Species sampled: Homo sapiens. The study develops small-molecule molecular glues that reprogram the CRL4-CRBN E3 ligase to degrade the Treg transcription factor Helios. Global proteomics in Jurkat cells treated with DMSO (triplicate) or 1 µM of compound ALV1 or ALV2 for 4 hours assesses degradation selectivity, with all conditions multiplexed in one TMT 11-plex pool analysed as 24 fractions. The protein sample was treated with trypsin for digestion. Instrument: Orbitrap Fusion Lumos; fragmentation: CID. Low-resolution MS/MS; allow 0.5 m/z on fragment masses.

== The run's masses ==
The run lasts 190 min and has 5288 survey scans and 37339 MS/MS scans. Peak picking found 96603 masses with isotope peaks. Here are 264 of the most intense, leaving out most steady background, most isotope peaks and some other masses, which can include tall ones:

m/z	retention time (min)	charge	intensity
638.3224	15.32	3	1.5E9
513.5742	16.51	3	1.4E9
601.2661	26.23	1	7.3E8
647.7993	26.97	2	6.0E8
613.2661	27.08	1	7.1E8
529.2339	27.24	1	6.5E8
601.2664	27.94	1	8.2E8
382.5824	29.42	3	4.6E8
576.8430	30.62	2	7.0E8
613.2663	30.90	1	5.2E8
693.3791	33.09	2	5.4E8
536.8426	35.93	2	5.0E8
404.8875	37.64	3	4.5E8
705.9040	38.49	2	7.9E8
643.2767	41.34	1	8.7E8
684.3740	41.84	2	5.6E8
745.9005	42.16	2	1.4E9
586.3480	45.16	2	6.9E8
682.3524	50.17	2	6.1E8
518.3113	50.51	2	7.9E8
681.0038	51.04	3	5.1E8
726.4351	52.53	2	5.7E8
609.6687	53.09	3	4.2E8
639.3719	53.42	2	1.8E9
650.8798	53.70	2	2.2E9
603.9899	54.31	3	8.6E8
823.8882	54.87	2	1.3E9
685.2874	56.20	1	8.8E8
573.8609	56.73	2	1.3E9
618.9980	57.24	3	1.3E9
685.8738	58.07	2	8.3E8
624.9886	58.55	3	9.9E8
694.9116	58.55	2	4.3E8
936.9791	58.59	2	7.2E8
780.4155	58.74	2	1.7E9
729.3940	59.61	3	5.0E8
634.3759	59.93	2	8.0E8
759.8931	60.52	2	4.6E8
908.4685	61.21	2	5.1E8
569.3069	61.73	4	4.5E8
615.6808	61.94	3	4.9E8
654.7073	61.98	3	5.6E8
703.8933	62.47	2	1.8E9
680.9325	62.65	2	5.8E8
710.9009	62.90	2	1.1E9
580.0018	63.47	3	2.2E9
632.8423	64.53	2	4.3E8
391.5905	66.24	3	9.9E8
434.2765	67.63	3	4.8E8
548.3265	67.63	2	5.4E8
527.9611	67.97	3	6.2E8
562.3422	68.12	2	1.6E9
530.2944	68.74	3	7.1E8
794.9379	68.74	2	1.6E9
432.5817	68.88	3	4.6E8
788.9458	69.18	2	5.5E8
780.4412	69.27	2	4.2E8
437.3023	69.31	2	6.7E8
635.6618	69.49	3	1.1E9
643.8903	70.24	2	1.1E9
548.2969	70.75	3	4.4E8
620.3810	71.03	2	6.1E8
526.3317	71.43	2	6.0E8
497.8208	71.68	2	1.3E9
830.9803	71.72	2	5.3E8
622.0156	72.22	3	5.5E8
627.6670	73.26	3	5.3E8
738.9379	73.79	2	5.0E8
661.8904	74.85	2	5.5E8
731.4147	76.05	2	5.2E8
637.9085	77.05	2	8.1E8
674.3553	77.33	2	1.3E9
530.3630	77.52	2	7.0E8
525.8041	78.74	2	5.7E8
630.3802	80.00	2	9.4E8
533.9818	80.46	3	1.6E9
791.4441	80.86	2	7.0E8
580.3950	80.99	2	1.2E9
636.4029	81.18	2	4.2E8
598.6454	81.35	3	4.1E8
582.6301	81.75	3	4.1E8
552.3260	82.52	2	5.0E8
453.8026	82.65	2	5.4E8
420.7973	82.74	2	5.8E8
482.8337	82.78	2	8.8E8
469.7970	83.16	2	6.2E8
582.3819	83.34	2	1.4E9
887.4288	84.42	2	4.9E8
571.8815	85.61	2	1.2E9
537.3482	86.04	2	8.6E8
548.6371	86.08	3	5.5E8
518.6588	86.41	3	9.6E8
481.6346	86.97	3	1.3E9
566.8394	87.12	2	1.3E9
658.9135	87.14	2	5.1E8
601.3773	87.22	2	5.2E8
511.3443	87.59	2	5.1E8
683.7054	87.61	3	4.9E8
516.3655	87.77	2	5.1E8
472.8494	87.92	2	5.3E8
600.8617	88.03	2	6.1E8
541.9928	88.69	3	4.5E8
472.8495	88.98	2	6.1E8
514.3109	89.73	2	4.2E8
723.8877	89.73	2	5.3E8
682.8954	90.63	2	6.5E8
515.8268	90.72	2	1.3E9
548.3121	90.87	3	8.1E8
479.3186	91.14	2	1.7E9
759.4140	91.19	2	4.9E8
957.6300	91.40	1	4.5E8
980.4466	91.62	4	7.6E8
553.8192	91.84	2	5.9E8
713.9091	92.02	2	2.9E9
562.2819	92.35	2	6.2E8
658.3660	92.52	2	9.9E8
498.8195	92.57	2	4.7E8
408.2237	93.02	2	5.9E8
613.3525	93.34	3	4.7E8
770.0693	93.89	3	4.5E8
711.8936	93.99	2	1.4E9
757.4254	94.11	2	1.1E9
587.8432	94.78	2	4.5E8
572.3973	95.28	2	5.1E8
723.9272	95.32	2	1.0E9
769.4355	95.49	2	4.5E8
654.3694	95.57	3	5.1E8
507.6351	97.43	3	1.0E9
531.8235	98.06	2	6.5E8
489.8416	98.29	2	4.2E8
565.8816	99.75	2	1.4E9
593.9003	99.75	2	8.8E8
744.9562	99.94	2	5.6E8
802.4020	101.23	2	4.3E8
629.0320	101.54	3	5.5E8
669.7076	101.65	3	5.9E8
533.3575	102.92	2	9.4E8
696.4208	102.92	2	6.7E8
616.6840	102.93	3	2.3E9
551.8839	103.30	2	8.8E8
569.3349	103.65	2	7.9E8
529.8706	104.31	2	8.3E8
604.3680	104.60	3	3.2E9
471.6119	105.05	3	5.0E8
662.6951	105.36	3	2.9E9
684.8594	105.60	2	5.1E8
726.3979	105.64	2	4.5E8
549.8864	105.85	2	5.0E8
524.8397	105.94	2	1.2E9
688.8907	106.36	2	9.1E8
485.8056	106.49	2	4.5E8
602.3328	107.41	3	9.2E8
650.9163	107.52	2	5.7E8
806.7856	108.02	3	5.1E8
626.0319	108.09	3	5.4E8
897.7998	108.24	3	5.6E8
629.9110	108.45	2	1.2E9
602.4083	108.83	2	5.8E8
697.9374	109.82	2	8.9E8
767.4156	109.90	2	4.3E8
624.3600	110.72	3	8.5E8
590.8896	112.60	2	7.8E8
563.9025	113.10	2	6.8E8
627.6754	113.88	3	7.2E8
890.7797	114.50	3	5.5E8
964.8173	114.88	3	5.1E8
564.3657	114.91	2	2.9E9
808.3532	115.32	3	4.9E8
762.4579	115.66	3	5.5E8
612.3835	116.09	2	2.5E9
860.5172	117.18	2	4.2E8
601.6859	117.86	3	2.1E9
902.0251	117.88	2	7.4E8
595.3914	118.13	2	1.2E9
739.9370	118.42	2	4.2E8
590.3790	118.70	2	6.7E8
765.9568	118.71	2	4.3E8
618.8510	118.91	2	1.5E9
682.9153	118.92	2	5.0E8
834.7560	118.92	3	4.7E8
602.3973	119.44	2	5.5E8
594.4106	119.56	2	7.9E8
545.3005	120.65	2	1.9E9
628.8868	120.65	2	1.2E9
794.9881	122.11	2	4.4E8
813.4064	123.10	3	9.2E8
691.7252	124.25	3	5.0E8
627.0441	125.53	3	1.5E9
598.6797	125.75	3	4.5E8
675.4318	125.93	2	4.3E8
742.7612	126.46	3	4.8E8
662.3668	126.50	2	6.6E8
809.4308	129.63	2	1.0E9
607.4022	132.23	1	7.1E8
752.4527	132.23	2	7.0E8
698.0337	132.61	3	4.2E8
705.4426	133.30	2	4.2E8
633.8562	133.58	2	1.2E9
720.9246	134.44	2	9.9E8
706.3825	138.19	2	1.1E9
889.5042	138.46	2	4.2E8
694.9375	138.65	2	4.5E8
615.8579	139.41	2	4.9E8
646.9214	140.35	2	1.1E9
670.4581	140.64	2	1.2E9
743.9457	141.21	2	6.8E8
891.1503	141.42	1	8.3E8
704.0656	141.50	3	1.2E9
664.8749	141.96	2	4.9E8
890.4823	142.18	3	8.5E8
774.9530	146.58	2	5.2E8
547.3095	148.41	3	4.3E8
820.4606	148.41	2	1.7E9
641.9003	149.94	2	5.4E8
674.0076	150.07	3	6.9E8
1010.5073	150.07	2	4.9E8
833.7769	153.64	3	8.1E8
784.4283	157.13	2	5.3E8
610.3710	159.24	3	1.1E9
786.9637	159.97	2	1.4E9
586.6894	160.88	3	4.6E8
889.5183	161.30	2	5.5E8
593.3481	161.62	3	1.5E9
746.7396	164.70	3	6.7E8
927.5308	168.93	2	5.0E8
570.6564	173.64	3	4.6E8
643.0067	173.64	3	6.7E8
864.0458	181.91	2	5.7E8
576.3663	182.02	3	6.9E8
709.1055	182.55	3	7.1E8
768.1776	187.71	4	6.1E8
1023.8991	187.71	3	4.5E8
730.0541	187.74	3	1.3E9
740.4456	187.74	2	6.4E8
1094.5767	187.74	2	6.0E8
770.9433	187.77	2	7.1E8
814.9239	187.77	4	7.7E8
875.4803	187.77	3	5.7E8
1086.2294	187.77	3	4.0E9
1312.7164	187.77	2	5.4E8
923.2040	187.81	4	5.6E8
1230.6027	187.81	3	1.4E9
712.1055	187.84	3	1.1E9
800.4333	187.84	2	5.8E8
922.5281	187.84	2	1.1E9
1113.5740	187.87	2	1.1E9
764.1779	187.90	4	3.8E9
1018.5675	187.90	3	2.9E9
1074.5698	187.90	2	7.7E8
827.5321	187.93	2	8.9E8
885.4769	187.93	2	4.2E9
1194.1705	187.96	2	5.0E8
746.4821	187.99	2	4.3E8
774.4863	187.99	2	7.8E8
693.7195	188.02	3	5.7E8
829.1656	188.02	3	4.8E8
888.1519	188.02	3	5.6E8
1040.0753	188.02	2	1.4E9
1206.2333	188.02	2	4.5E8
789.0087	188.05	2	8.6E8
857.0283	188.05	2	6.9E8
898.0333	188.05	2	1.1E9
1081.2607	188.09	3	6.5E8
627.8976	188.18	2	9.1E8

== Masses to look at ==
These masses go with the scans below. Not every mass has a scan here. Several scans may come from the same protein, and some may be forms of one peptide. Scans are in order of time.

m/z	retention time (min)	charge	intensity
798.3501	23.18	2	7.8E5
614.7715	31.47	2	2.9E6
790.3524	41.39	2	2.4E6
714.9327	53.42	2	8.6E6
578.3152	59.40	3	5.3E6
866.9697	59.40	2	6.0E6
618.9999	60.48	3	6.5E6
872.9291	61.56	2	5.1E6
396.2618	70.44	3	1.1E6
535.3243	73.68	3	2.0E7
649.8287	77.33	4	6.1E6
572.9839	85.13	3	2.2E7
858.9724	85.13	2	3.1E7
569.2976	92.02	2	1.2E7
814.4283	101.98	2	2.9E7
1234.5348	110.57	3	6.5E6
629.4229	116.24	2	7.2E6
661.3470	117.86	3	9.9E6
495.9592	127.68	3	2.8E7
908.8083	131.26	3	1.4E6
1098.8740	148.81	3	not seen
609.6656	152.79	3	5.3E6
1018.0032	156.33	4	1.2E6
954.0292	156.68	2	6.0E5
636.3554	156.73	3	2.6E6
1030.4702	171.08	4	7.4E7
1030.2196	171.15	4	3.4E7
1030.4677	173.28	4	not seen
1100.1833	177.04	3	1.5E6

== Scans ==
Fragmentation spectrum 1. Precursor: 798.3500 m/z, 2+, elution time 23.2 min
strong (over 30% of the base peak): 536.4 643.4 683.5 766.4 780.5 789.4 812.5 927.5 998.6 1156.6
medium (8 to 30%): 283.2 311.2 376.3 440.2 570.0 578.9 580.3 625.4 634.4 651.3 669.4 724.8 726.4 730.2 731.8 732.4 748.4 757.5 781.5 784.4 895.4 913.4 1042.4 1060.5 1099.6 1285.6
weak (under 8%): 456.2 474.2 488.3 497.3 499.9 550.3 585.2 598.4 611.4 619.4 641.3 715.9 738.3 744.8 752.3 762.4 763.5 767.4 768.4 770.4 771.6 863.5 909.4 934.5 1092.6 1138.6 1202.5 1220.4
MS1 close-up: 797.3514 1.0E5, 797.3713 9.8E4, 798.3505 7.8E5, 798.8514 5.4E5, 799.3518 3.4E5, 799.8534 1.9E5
First choice: FYEGTADEM(+15.99)C(+57.02)K(+229.16) (very strong, 99%)
Protein: Hydroxyacylglutathione hydrolase, mitochondrial (HAGH, Q16775)
Identified fragments: y5 927.5, y9²⁺ 643.4, y6 998.6, y8 1156.6, parent-H2O²⁺ 789.4, y2 536.4, b7-H2O 766.4, y3 683.5, y4 812.5, b6-H2O 651.3, y8²⁺ 578.9, y9-H2O²⁺ 634.4, y7 1099.6, y1 376.3, a2 283.2, b2 311.2, b7 784.4, y9 1285.6, y8-H2O²⁺ 570.0, y10²⁺ 724.8, b3 440.2, b6 669.4, b5-H2O 580.3, b8-H2O 895.4, b9 1060.5, b8 913.4, b9-H2O 1042.4, y8-H2O 1138.6, b10 1220.4, b5 598.4, y7²⁺ 550.3, y6²⁺ 499.9, a6 641.3, b4 497.3, b10-H2O 1202.5, y10-H2O²⁺ 715.9, y5-H2O 909.4

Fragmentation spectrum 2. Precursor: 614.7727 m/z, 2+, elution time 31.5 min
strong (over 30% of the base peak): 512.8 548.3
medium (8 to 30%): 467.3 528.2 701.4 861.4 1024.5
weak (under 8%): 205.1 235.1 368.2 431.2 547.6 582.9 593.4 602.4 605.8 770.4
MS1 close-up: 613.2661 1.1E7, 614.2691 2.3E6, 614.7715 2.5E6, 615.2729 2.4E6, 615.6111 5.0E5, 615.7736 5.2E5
First choice: (+229.16)-EAGDVC(+57.02)YAD (very strong, 99%)
Protein: Serine/arginine-rich splicing factor 1 (SRSF1, Q07955) (or a close relative)
Identified fragments: b7 1024.5, b6 861.4, b5 701.4, y4 528.2, y3 368.2, y2 205.1, parent-H2O²⁺ 605.8, b4 602.4

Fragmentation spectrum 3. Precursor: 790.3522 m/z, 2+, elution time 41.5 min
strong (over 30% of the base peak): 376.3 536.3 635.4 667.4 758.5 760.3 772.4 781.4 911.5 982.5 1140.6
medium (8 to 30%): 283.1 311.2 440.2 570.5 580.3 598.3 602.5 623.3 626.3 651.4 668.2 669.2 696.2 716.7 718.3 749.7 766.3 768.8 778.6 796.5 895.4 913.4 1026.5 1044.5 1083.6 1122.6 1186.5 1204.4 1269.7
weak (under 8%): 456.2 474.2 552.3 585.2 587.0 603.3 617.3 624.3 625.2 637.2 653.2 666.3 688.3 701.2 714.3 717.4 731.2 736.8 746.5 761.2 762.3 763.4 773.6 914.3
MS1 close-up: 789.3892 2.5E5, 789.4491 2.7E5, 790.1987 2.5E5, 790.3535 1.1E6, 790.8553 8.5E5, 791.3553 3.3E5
Against scan 1, this peptide measures about 16.00 Da lighter. Shared peaks include scan 1's b2, b3, b5, b6, b8, y1 and y2. Shifted by that mass: scan 1's b9 to 1044.5, b10 to 1204.4, y3 to 667.4, y4 to 796.5, y5 to 911.5.
First choice: FYEGTADEMC(+57.02)K(+229.16) (very strong, 99%)
Protein: Hydroxyacylglutathione hydrolase, mitochondrial (HAGH, Q16775)
Identified fragments: y2 536.3, y5 911.5, y9²⁺ 635.4, y3 667.4, y8 1140.6, y6 982.5, parent-H2O²⁺ 781.4, y1 376.3, y4 796.5, b6-H2O 651.4, b9 1044.5, y9-H2O²⁺ 626.3, b8-H2O 895.4, y7 1083.6, b6 669.2, a2 283.1, b7-H2O 766.3, b8 913.4, b10 1204.4, b2 311.2, b9-H2O 1026.5, y9 1269.7, b5-H2O 580.3, b3 440.2, b5 598.3, b10-H2O 1186.5, y8-H2O 1122.6, y3 iso1 668.2, y5²⁺ 456.2, b8 iso1 914.3

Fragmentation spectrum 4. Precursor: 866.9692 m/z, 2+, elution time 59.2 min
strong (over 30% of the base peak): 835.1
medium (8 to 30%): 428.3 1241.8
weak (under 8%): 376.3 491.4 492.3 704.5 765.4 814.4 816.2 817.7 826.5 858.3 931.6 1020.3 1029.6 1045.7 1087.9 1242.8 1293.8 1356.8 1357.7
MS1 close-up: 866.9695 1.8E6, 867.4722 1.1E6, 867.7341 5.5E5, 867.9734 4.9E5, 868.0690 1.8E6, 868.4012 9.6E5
First choice: (+229.16)-M(+15.99)DPVNNINVDK(+229.16) (very strong, 99%)
Protein: Lipopolysaccharide-responsive and beige-like anchor protein (LRBA, P50851)
Identified fragments: y9 1241.8, b2 492.3, b10 1357.7, y1 376.3, y4 704.5, y2 491.4, y10 1356.8, y7 1045.7, y6 931.6, b7 1029.6

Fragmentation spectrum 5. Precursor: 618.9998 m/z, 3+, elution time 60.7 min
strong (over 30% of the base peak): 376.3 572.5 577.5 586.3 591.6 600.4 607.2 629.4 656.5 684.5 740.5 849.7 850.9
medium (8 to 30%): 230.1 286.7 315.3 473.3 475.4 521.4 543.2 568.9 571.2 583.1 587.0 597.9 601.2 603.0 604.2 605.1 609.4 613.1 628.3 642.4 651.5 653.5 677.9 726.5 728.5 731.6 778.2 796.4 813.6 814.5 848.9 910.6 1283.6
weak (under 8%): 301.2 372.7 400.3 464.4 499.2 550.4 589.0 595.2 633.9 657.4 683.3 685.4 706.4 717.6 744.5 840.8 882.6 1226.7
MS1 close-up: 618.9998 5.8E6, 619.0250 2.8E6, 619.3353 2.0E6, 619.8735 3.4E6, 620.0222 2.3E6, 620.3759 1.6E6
First choice: no peptide assigned

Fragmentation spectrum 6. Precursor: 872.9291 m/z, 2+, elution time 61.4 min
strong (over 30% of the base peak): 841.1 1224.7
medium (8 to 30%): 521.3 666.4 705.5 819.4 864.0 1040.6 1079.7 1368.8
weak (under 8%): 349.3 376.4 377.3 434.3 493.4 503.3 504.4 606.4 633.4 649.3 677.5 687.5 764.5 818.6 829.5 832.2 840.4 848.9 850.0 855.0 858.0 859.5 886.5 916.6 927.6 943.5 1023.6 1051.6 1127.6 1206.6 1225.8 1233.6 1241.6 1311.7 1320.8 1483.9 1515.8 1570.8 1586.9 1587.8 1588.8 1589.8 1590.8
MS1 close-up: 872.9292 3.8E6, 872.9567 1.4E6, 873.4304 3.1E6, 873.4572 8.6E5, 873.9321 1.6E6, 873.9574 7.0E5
First choice: (+229.16)-FGSPSPGGYPGSYSR (very strong, 99%)
Protein: M-phase-specific PLK1-interacting protein (MPLKIP, Q8TAP9)
Identified fragments: y12 1224.7, b9 1079.7, y10 1040.6, y14 1368.8, b3 521.3, b5 705.5, y6 666.4, parent-H2O²⁺ 864.0, a3 493.4, b1 377.3, a9 1051.6, b2 434.3, y13 1311.7, y6-NH3 649.3, b8 916.6, a5 677.5, y11 1127.6, b14 1570.8, a1 349.3, b12 1320.8, y12 iso1 1225.8, b3-H2O 503.3, b5-H2O 687.5, b7 859.5

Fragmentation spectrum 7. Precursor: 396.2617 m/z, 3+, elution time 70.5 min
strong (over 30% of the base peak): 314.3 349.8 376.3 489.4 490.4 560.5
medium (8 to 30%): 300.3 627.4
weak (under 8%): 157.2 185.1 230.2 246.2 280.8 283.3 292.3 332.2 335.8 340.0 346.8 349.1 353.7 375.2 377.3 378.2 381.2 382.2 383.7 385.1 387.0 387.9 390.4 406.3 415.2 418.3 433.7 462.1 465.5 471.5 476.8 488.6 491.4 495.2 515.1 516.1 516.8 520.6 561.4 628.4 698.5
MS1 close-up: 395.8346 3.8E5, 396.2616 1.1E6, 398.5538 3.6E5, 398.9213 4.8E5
First choice: (+229.16)-RSPGAIK(+229.16) (moderate, 70%)
Protein: SH3-containing GRB2-like protein 3-interacting protein 1 (SGIP1, Q9BQI5), if the peptide is right
Identified fragments: b4²⁺ 314.3, b5²⁺ 349.8, y2 489.4, y1 376.3, y3 560.5, y4-H2O²⁺ 300.3, b4 627.4, y3 iso1 561.4, y1 iso1 377.3, b6²⁺ 406.3, b5 698.5, b4 iso1 628.4

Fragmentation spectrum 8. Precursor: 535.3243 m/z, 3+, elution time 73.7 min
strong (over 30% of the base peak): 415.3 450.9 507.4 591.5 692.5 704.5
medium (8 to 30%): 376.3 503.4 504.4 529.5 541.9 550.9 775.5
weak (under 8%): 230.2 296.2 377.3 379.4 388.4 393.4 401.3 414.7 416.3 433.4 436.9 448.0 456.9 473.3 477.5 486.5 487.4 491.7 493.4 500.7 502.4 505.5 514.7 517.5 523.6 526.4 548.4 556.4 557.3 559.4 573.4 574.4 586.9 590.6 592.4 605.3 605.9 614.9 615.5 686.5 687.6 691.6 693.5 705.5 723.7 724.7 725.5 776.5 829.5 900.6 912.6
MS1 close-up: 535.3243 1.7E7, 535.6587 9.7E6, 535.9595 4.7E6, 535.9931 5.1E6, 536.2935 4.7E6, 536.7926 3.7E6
First choice: (+229.16)-SVIYHALSQK(+229.16) (very strong, 99%)
Protein: Ribonuclease P protein subunit p29 (POP4, O95707)
Identified fragments: b6²⁺ 450.9, b5²⁺ 415.3, y3 591.5, b7²⁺ 507.4, y4 704.5, b4 692.5, y5 775.5, y2 504.4, y1 376.3, b8²⁺ 550.9, b8-H2O²⁺ 541.9, b9²⁺ 614.9, b5 829.5, b9-H2O²⁺ 605.9, y6²⁺ 456.9, y3 iso1 592.4, b4 iso1 693.5, y4 iso1 705.5, y2-NH3 487.4, y3-H2O 573.4, y1 iso1 377.3, y5 iso1 776.5, y2 iso1 505.5

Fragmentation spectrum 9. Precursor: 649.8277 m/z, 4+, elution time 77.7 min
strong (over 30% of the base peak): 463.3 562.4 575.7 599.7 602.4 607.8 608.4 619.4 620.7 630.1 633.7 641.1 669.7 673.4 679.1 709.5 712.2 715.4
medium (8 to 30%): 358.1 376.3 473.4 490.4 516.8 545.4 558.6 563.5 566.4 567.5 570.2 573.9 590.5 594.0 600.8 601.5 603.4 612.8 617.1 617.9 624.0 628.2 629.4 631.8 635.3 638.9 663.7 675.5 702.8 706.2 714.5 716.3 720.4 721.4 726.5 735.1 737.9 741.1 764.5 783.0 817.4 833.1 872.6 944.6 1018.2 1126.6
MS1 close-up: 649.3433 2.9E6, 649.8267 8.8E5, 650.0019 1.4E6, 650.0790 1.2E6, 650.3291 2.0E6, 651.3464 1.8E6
First choice: (+229.16)-C(+57.02)LATPC(+57.02)HTSGHIC(+57.02)YFVSK(+229.16) (very strong, 99%)
Protein: Hydroxyacylglutathione hydrolase, mitochondrial (HAGH, Q16775)
Identified fragments: b15³⁺ 679.1, y2 463.3, y3 562.4, b16³⁺ 712.2, b13³⁺ 575.7, y4 709.5, y1 376.3, b11²⁺ 726.5, b12²⁺ 783.0, b15²⁺ 1018.2, b4 675.5, b14²⁺ 944.6, y5 872.6, y11²⁺ 764.5, b9²⁺ 629.4, y12²⁺ 833.1, y3 iso1 563.5

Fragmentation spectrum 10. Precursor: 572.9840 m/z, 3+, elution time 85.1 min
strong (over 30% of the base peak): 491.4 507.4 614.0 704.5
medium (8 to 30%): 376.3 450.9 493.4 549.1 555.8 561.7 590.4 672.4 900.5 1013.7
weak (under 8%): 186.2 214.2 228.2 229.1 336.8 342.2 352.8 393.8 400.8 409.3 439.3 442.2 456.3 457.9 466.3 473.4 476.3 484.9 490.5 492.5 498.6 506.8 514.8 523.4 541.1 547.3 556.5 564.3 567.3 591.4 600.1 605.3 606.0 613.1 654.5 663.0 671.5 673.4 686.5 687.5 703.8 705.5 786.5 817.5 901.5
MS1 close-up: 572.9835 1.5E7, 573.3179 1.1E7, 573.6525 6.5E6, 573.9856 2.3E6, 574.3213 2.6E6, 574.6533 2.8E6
Against scan 4, this peptide measures about 15.99 Da lighter. Recurring here: scan 4's y1, y2 and y4. Moved by the same mass: that scan's b2 to 476.3, b7 to 1013.7.
First choice: (+229.16)-MDPVNNINVDK(+229.16) (very strong, 99%)
Protein: Lipopolysaccharide-responsive and beige-like anchor protein (LRBA, P50851)
Identified fragments: b9²⁺ 614.0, b7²⁺ 507.4, y2 491.4, y4 704.5, b6²⁺ 450.9, b6 900.5, y3 590.4, b4 672.4, y1 376.3, b7 1013.7, y4²⁺ 352.8, y4-NH3 687.5, y4 iso1 705.5, b5 786.5, y7²⁺ 523.4, y2 iso1 492.5, y3 iso1 591.4, y5²⁺ 409.3, b2 476.3, b6 iso1 901.5, b10²⁺ 671.5, y4-H2O 686.5, b5²⁺ 393.8, y5 817.5, b4 iso1 673.4

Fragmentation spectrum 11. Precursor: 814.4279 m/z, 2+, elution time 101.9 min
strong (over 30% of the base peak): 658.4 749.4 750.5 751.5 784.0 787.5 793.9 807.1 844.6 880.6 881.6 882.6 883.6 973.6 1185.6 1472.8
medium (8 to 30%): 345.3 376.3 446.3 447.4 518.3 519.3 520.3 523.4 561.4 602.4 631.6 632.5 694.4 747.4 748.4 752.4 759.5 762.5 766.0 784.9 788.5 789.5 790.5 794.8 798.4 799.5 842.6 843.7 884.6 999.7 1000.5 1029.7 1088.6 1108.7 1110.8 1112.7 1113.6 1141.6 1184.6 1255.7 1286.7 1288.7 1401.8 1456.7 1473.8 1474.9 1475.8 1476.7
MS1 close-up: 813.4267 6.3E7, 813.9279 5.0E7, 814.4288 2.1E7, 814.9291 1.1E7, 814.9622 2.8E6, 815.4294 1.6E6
First choice: not identified

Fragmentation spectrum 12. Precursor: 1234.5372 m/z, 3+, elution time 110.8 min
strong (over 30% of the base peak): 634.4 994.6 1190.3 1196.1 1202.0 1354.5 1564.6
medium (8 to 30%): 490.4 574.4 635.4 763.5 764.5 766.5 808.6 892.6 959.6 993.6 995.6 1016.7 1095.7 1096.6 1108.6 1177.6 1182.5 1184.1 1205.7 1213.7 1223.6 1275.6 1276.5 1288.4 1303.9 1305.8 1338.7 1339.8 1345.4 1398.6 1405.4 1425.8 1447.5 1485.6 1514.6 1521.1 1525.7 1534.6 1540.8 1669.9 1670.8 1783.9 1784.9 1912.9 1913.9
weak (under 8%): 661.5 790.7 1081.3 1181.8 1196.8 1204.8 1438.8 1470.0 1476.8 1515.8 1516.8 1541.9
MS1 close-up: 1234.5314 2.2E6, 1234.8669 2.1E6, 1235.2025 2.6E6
First choice: no confident match

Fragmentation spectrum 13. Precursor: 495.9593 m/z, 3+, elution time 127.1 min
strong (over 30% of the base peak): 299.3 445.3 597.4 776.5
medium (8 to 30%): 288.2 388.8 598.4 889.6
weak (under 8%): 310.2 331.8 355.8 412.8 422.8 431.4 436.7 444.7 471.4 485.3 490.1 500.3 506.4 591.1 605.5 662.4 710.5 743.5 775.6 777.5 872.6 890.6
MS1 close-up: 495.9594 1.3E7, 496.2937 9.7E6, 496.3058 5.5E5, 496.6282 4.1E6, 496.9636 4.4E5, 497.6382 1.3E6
First choice: (+229.16)-IYVGNLPPDIR (very strong, 99%)
Protein: Serine/arginine-rich splicing factor 1 (SRSF1, Q07955)
Identified fragments: y5 597.4, b6²⁺ 445.3, b5 776.5, y5²⁺ 299.3, b6 889.6, y2 288.2, b5²⁺ 388.8, y5 iso1 598.4, y4 500.3, b3 605.5, b5 iso1 777.5, y6²⁺ 355.8, b4 662.4, b9-H2O²⁺ 591.1, y6 710.5, b6 iso1 890.6, b2 506.4

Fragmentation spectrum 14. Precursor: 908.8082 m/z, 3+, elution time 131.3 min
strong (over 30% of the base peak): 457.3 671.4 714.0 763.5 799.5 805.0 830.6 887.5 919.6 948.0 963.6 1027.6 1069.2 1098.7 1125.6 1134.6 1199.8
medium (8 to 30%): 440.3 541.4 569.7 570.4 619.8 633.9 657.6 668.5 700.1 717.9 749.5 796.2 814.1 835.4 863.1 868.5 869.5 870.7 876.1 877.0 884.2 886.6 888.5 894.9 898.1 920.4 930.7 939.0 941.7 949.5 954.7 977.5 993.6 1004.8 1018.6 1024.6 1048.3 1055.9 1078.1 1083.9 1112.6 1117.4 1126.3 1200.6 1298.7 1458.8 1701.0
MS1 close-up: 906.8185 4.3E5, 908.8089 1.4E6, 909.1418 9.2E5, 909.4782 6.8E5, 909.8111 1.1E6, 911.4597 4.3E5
First choice: (+229.16)-AVTTLDGHGGQC(+57.02)VTWLQTLPQGR (very strong, 99%)
Protein: Guanine nucleotide-binding protein subunit beta-like protein 1 (GNB1L, Q9BYB4)
Identified fragments: b14-H2O²⁺ 805.0, y4 457.3, b18-H2O²⁺ 1069.2, b19-H2O²⁺ 1125.6, b6 830.6, b16²⁺ 963.6, y10 1199.8, b7 887.5, y6 671.4, b17²⁺ 1027.6, y17²⁺ 948.0, y7 799.5, b19²⁺ 1134.6, y16²⁺ 919.6, y9 1098.7, b13²⁺ 763.5, b12²⁺ 714.0, b8 1024.6, b11²⁺ 633.9, y5 570.4, b14²⁺ 814.1, b7-H2O 869.5, b7 iso1 888.5, y12 1458.8, b18²⁺ 1078.1, b9²⁺ 541.4, b17-H2O²⁺ 1018.6, y20²⁺ 1112.6, b16-H2O²⁺ 954.7, y11 1298.7, y15 1701.0, y17-H2O²⁺ 939.0, y4-NH3 440.3, y10 iso1 1200.6, b15-H2O²⁺ 898.1

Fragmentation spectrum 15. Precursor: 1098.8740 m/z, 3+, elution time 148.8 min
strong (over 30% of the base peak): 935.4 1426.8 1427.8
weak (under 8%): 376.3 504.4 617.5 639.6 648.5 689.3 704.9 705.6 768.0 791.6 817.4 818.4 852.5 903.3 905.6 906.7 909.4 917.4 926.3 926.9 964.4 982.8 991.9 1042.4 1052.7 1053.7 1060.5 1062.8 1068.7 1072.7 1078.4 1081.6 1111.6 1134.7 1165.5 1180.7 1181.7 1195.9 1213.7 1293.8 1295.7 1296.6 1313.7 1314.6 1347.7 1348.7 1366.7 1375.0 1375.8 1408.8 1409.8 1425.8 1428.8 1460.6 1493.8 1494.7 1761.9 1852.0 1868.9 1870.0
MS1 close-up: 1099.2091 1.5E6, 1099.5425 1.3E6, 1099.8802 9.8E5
First choice: (+229.16)-TFTTNDSDTTIPM(+15.99)DESLQFNSSLQK(+229.16) (very strong, 99%)
Protein: Golgi SNAP receptor complex member 2 (GOSR2, O14653)
Identified fragments: y14²⁺ 935.4, b11 1426.8, b11 iso1 1427.8, y14 1868.9, y14 iso1 1870.0, b11-H2O 1408.8, b19²⁺ 1195.9, y6 905.6, y7 1052.7, y8 1180.7, y5 791.6, b10 1313.7, y2 504.4, y7 iso1 1053.7, y1 376.3, b10-H2O 1295.7, b10 iso1 1314.6, y6 iso1 906.7, b8 1111.6, y8 iso1 1181.7

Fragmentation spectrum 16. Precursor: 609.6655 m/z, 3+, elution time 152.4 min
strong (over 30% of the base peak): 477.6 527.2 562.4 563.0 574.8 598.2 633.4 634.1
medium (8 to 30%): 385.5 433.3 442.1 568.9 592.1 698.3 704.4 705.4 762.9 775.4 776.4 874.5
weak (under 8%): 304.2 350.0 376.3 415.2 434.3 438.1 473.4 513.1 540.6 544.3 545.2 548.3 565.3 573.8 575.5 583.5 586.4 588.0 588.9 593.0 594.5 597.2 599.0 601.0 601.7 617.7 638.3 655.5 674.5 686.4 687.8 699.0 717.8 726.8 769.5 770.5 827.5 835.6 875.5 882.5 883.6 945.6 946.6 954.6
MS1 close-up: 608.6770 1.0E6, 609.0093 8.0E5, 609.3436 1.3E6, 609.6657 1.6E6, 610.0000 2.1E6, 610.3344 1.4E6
First choice: (+229.16)-PSAAAAAIAVAAAEEER (very strong, 99%)
Protein: U3 small nucleolar RNA-associated protein 18 homolog (UTP18, Q9Y5J1)
Identified fragments: b12²⁺ 598.2, b10²⁺ 527.2, y4 or b11²⁺ 562.4, b9²⁺ 477.6, y5 633.4, y6 704.4, b8²⁺ 442.1, y3 433.3, y7 775.4, b15²⁺ 762.9, y8 874.5, b7²⁺ 385.5, y3 iso1 434.3, y2 304.2, b7 769.5, y4-H2O 544.3, y12²⁺ 601.0, y9 945.6, y6-H2O 686.4, b8 882.5, b7 iso1 770.5, y9²⁺ 473.4

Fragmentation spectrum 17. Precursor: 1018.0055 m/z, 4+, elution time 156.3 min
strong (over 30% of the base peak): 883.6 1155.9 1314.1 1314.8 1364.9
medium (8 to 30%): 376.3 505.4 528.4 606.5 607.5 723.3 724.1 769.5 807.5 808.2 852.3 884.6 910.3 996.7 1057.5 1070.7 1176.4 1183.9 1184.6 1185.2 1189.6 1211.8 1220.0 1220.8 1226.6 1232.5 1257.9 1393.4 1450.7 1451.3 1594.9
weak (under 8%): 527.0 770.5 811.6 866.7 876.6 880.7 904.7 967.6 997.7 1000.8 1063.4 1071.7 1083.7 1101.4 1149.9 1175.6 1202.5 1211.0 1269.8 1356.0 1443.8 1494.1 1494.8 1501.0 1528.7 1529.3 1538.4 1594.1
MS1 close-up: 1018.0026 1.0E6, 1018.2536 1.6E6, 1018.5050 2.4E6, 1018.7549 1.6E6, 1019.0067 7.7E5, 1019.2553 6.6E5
First choice: (+229.16)-ALNPGESTAC(+57.02)QSSVAGMEGSVHLITGDSSINYTEK(+229.16) (very strong, 99%)
Protein: Nuclear receptor subfamily 2 group C member 1 (NR2C1, P13056)
Identified fragments: y19²⁺ 1155.9, b24²⁺ 1314.1, y5 883.6, y6 996.7, y3 606.5, y5 iso1 884.6, b3 528.4, y4 769.5, b27²⁺ 1450.7, y2 505.4, b9 1070.7, y1 376.3, y20²⁺ 1184.6, y6 iso1 997.7, b6 811.6, y11 1443.8, y7 1083.7, y4 iso1 770.5, b9 iso1 1071.7, b30²⁺ 1594.1, b28²⁺ 1494.1

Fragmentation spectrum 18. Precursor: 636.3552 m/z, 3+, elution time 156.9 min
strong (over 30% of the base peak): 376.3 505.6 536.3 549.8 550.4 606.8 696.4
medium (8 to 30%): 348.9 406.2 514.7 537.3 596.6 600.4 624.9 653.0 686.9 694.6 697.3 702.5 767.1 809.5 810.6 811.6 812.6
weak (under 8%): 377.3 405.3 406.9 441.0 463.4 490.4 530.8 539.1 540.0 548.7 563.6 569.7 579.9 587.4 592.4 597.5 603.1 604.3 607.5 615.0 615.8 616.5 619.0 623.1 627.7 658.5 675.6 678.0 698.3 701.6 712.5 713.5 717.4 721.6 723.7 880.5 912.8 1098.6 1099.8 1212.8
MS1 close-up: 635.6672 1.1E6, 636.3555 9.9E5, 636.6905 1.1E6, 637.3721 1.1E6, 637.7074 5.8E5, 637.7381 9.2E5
First choice: (+229.16)-AANILVSEALC(+57.02)C(+57.02)K(+229.16) (very strong, 99%)
Protein: Tyrosine-protein kinase Blk (BLK, P51451)
Identified fragments: b10²⁺ 606.8, b9²⁺ 549.8, y3 696.4, y2 536.3, y1 376.3, y6²⁺ or b8-H2O²⁺ 505.6, y3 iso1 697.3, b6²⁺ 406.2, y2 iso1 537.3, b8²⁺ 514.7, y4 809.5, b6 811.6, y10-H2O²⁺ 702.5, y3²⁺ 348.9, y1 iso1 377.3, y5 880.5, y4²⁺ 405.3, b5 712.5, b9 1098.6

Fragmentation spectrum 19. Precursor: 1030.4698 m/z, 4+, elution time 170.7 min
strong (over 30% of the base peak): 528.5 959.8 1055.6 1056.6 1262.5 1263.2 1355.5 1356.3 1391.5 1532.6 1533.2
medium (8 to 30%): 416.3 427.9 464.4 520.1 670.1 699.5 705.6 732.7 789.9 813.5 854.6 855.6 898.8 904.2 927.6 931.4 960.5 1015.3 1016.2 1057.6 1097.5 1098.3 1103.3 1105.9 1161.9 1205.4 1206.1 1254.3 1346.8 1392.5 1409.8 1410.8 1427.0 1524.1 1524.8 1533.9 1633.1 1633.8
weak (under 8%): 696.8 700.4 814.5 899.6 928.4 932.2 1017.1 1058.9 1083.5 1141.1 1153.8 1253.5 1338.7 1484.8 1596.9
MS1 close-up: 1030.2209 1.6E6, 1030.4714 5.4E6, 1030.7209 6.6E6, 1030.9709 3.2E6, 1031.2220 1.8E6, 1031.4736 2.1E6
First choice: (+229.16)-DAPWNNQPDAAWNSQFEGPWN(+0.98)SQHEQPPWGGGQR (very weak, 35%); or (+229.16)-DAPWNNQPDAAWNSQFEGPWNSQHEQ(+0.98)PPWGGGQR (very weak, 30%); or (+229.16)-DAPWNNQPDAAWNSQFEGPWNSQ(+0.98)HEQPPWGGGQR (very weak, 20%)
Protein: Calcium homeostasis endoplasmic reticulum protein (CHERP, Q8IWX8)
Identified fragments (best match): y27²⁺ 1532.6, b7 1055.6, y17²⁺ 959.8, y22²⁺ or b20-H2O²⁺ 1262.5, y23²⁺ 1355.5, b7 iso1 1056.6, b7²⁺ 528.5, y24²⁺ 1391.5, y19²⁺ 1098.3, y21²⁺ 1205.4, y8 854.6, b5 813.5, b4 699.5, b11 1409.8, y23³⁺ 904.2, b2 416.3, y25²⁺ 1427.0, y8 iso1 855.6, y23-H2O²⁺ 1346.8, b6 927.6, y20²⁺ 1161.9, b11 iso1 1410.8, y14²⁺ 789.9, b11²⁺ 705.6, y8²⁺ 427.9, b6²⁺ 464.4, y19³⁺ or y13²⁺ 732.7, b10²⁺ 670.1, b5 iso1 814.5, y28²⁺ 1596.9, b6 iso1 928.4, b10 1338.7, b4 iso1 700.4, y30³⁺ 1141.1

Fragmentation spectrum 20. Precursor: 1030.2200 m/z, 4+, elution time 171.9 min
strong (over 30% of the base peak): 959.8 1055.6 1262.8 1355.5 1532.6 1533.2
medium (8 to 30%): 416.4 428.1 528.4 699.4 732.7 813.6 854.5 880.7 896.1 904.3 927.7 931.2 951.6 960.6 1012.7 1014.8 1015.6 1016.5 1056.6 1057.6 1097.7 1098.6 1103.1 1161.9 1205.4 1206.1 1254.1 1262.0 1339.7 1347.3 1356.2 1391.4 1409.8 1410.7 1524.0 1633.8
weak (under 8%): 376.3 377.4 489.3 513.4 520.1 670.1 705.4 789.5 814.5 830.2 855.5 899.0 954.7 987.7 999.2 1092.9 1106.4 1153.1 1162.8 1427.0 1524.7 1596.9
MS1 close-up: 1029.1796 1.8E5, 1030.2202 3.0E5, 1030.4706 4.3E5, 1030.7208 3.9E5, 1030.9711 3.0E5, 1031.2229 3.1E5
First choice: (+229.16)-DAPWNNQPDAAWNSQFEGPWNSQHEQPPWGGGQR (strong, 90%)
Protein: Calcium homeostasis endoplasmic reticulum protein (CHERP, Q8IWX8)
Identified fragments: y27²⁺ 1532.6, b7 1055.6, y17²⁺ 959.8, y23²⁺ 1355.5, y21²⁺ 1205.4, b7 iso1 1056.6, b7²⁺ 528.4, y19²⁺ 1097.7, b5 813.6, b4 699.4, y8 854.5, y16²⁺ 931.2, b2 416.4, y22²⁺ or b20-H2O²⁺ 1262.0, b6 or y24³⁺ 927.7, y20²⁺ 1161.9, b11 1409.8, y14²⁺ 789.5, y8 iso1 855.5, b14²⁺ 899.0, b11²⁺ 705.4, b5 iso1 814.5, b3 513.4, b10²⁺ 670.1

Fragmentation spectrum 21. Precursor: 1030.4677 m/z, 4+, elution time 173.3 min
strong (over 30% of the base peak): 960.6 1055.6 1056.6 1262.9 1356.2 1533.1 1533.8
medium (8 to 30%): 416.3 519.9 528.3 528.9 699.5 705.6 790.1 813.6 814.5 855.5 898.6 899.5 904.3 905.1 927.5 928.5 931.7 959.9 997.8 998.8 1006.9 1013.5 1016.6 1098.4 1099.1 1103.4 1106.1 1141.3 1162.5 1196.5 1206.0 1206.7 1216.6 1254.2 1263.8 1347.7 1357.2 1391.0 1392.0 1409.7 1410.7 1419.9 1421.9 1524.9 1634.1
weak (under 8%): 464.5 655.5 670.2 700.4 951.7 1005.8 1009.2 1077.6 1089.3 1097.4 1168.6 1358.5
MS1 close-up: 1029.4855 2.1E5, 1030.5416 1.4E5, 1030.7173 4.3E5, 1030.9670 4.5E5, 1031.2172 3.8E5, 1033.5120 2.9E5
First choice: (+229.16)-DAPWNNQPDAAWNSQFEGPWNSQHEQPPWGGGQ(+0.98)R (very weak, 35%); or (+229.16)-DAPWNNQPDAAWNSQFEGPWN(+0.98)SQHEQPPWGGGQR (very weak, 20%); or (+229.16)-DAPWNNQPDAAWNSQFEGPWNSQHEQ(+0.98)PPWGGGQR (very weak, 10%); or (+229.16)-DAPWNNQPDAAWNSQFEGPWNSQ(+0.98)HEQPPWGGGQR (very weak, 10%)
Protein: Calcium homeostasis endoplasmic reticulum protein (CHERP, Q8IWX8), if the peptide is right
Identified fragments (best match): y27²⁺ 1533.1, b7 1055.6, y22²⁺ 1262.9, b7 iso1 1056.6, y21²⁺ 1206.0, y19²⁺ 1098.4, b4 699.5, y17²⁺ 959.9, y8 855.5, b5 813.6, y23³⁺ 904.3, y30³⁺ 1141.3, b11²⁺ 705.6, y20²⁺ 1162.5, y24²⁺ 1391.0, b11 1409.7, y16²⁺ 931.7, b5 iso1 814.5, y14²⁺ 790.1, b6 927.5, b2 416.3, b4 iso1 700.4, b10²⁺ 670.2, b6²⁺ 464.5, y19-H2O²⁺ 1089.3

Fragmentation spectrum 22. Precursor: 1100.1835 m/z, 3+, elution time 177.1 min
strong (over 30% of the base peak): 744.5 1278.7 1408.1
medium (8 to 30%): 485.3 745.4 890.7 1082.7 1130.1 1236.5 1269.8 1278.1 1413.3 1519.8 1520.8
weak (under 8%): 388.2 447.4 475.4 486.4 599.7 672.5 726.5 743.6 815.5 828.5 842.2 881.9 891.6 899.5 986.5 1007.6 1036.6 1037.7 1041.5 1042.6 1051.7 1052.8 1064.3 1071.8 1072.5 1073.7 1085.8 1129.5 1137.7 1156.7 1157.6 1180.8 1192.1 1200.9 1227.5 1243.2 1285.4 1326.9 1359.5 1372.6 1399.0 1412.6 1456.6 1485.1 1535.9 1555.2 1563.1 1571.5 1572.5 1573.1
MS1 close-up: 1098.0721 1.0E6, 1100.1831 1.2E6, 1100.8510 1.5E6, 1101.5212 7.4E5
First choice: (+229.16)-TGSPGDAPERPPLC(+57.02)DFSEGLSAPMDFYR (very strong, 99%)
Protein: Pleckstrin homology domain-containing family M member 2 (PLEKHM2, Q8IWE5)
Identified fragments: b6 744.5, b25²⁺ 1408.1, b15²⁺ 890.7, y22²⁺ 1278.1, y13 1519.8, y13 iso1 1520.8, b6 iso1 745.4, y3 485.3, b22²⁺ 1236.5, y9-NH3 1082.7, y10 1156.7, b3 475.4, y18²⁺ 1051.7, y6 828.5, b21²⁺ 1200.9, b9 1041.5, b7 815.5, y8 986.5, b17²⁺ 1007.6, y3 iso1 486.4, y12 1372.6, b10-NH3 1180.8, b6-H2O 726.5, y7 899.5

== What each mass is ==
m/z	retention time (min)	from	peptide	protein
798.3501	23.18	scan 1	FYEGTADEM(+15.99)C(+57.02)K(+229.16)	HAGH
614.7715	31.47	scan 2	(+229.16)-EAGDVC(+57.02)YAD	SRSF1 (or a close relative)
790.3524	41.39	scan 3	FYEGTADEMC(+57.02)K(+229.16)	HAGH
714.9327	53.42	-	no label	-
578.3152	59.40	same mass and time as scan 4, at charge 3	(+229.16)-M(+15.99)DPVNNINVDK(+229.16)	LRBA
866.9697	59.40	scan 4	(+229.16)-M(+15.99)DPVNNINVDK(+229.16)	LRBA
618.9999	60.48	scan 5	no label	-
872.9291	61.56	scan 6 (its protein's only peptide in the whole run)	(+229.16)-FGSPSPGGYPGSYSR	MPLKIP (rests on one peptide)
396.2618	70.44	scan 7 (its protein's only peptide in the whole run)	(+229.16)-RSPGAIK(+229.16) (uncertain)	SGIP1, if the peptide is right (rests on one peptide)
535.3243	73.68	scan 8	(+229.16)-SVIYHALSQK(+229.16)	POP4
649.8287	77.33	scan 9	(+229.16)-C(+57.02)LATPC(+57.02)HTSGHIC(+57.02)YFVSK(+229.16)	HAGH
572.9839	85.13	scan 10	(+229.16)-MDPVNNINVDK(+229.16)	LRBA
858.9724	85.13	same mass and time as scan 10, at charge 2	(+229.16)-MDPVNNINVDK(+229.16)	LRBA
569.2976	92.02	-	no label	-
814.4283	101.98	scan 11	no label	-
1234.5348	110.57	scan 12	no label	-
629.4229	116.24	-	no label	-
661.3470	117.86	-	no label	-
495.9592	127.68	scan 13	(+229.16)-IYVGNLPPDIR	SRSF1
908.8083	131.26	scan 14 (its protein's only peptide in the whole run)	(+229.16)-AVTTLDGHGGQC(+57.02)VTWLQTLPQGR	GNB1L (rests on one peptide)
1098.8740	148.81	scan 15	(+229.16)-TFTTNDSDTTIPM(+15.99)DESLQFNSSLQK(+229.16)	GOSR2
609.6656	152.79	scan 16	(+229.16)-PSAAAAAIAVAAAEEER	UTP18
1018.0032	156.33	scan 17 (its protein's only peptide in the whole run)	(+229.16)-ALNPGESTAC(+57.02)QSSVAGMEGSVHLITGDSSINYTEK(+229.16)	NR2C1 (rests on one peptide)
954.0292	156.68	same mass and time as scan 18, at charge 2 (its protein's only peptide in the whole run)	(+229.16)-AANILVSEALC(+57.02)C(+57.02)K(+229.16)	BLK (rests on one peptide)
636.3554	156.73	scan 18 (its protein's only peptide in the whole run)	(+229.16)-AANILVSEALC(+57.02)C(+57.02)K(+229.16)	BLK (rests on one peptide)
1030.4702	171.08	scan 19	(+229.16)-DAPWNNQPDAAWNSQFEGPWN(+0.98)SQHEQPPWGGGQR (site uncertain)	CHERP
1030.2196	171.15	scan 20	(+229.16)-DAPWNNQPDAAWNSQFEGPWNSQHEQPPWGGGQR	CHERP
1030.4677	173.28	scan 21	(+229.16)-DAPWNNQPDAAWNSQFEGPWNSQHEQPPWGGGQ(+0.98)R (only a guess)	CHERP, if the peptide is right
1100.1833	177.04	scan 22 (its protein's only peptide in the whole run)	(+229.16)-TGSPGDAPERPPLC(+57.02)DFSEGLSAPMDFYR	PLEKHM2 (rests on one peptide)

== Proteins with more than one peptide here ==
- Scans 1, 3 and 9: 2 peptides of Hydroxyacylglutathione hydrolase, mitochondrial (HAGH, Q16775). These scans cover residues 152-169 and 192-202 of its 308 residues.
- Scans 2 and 13: 2 peptides of Serine/arginine-rich splicing factor 1 (SRSF1, Q07955). These scans cover residues 18-28 and 143-151 of its 248 residues. 1 of the peptides could also come from a close relative.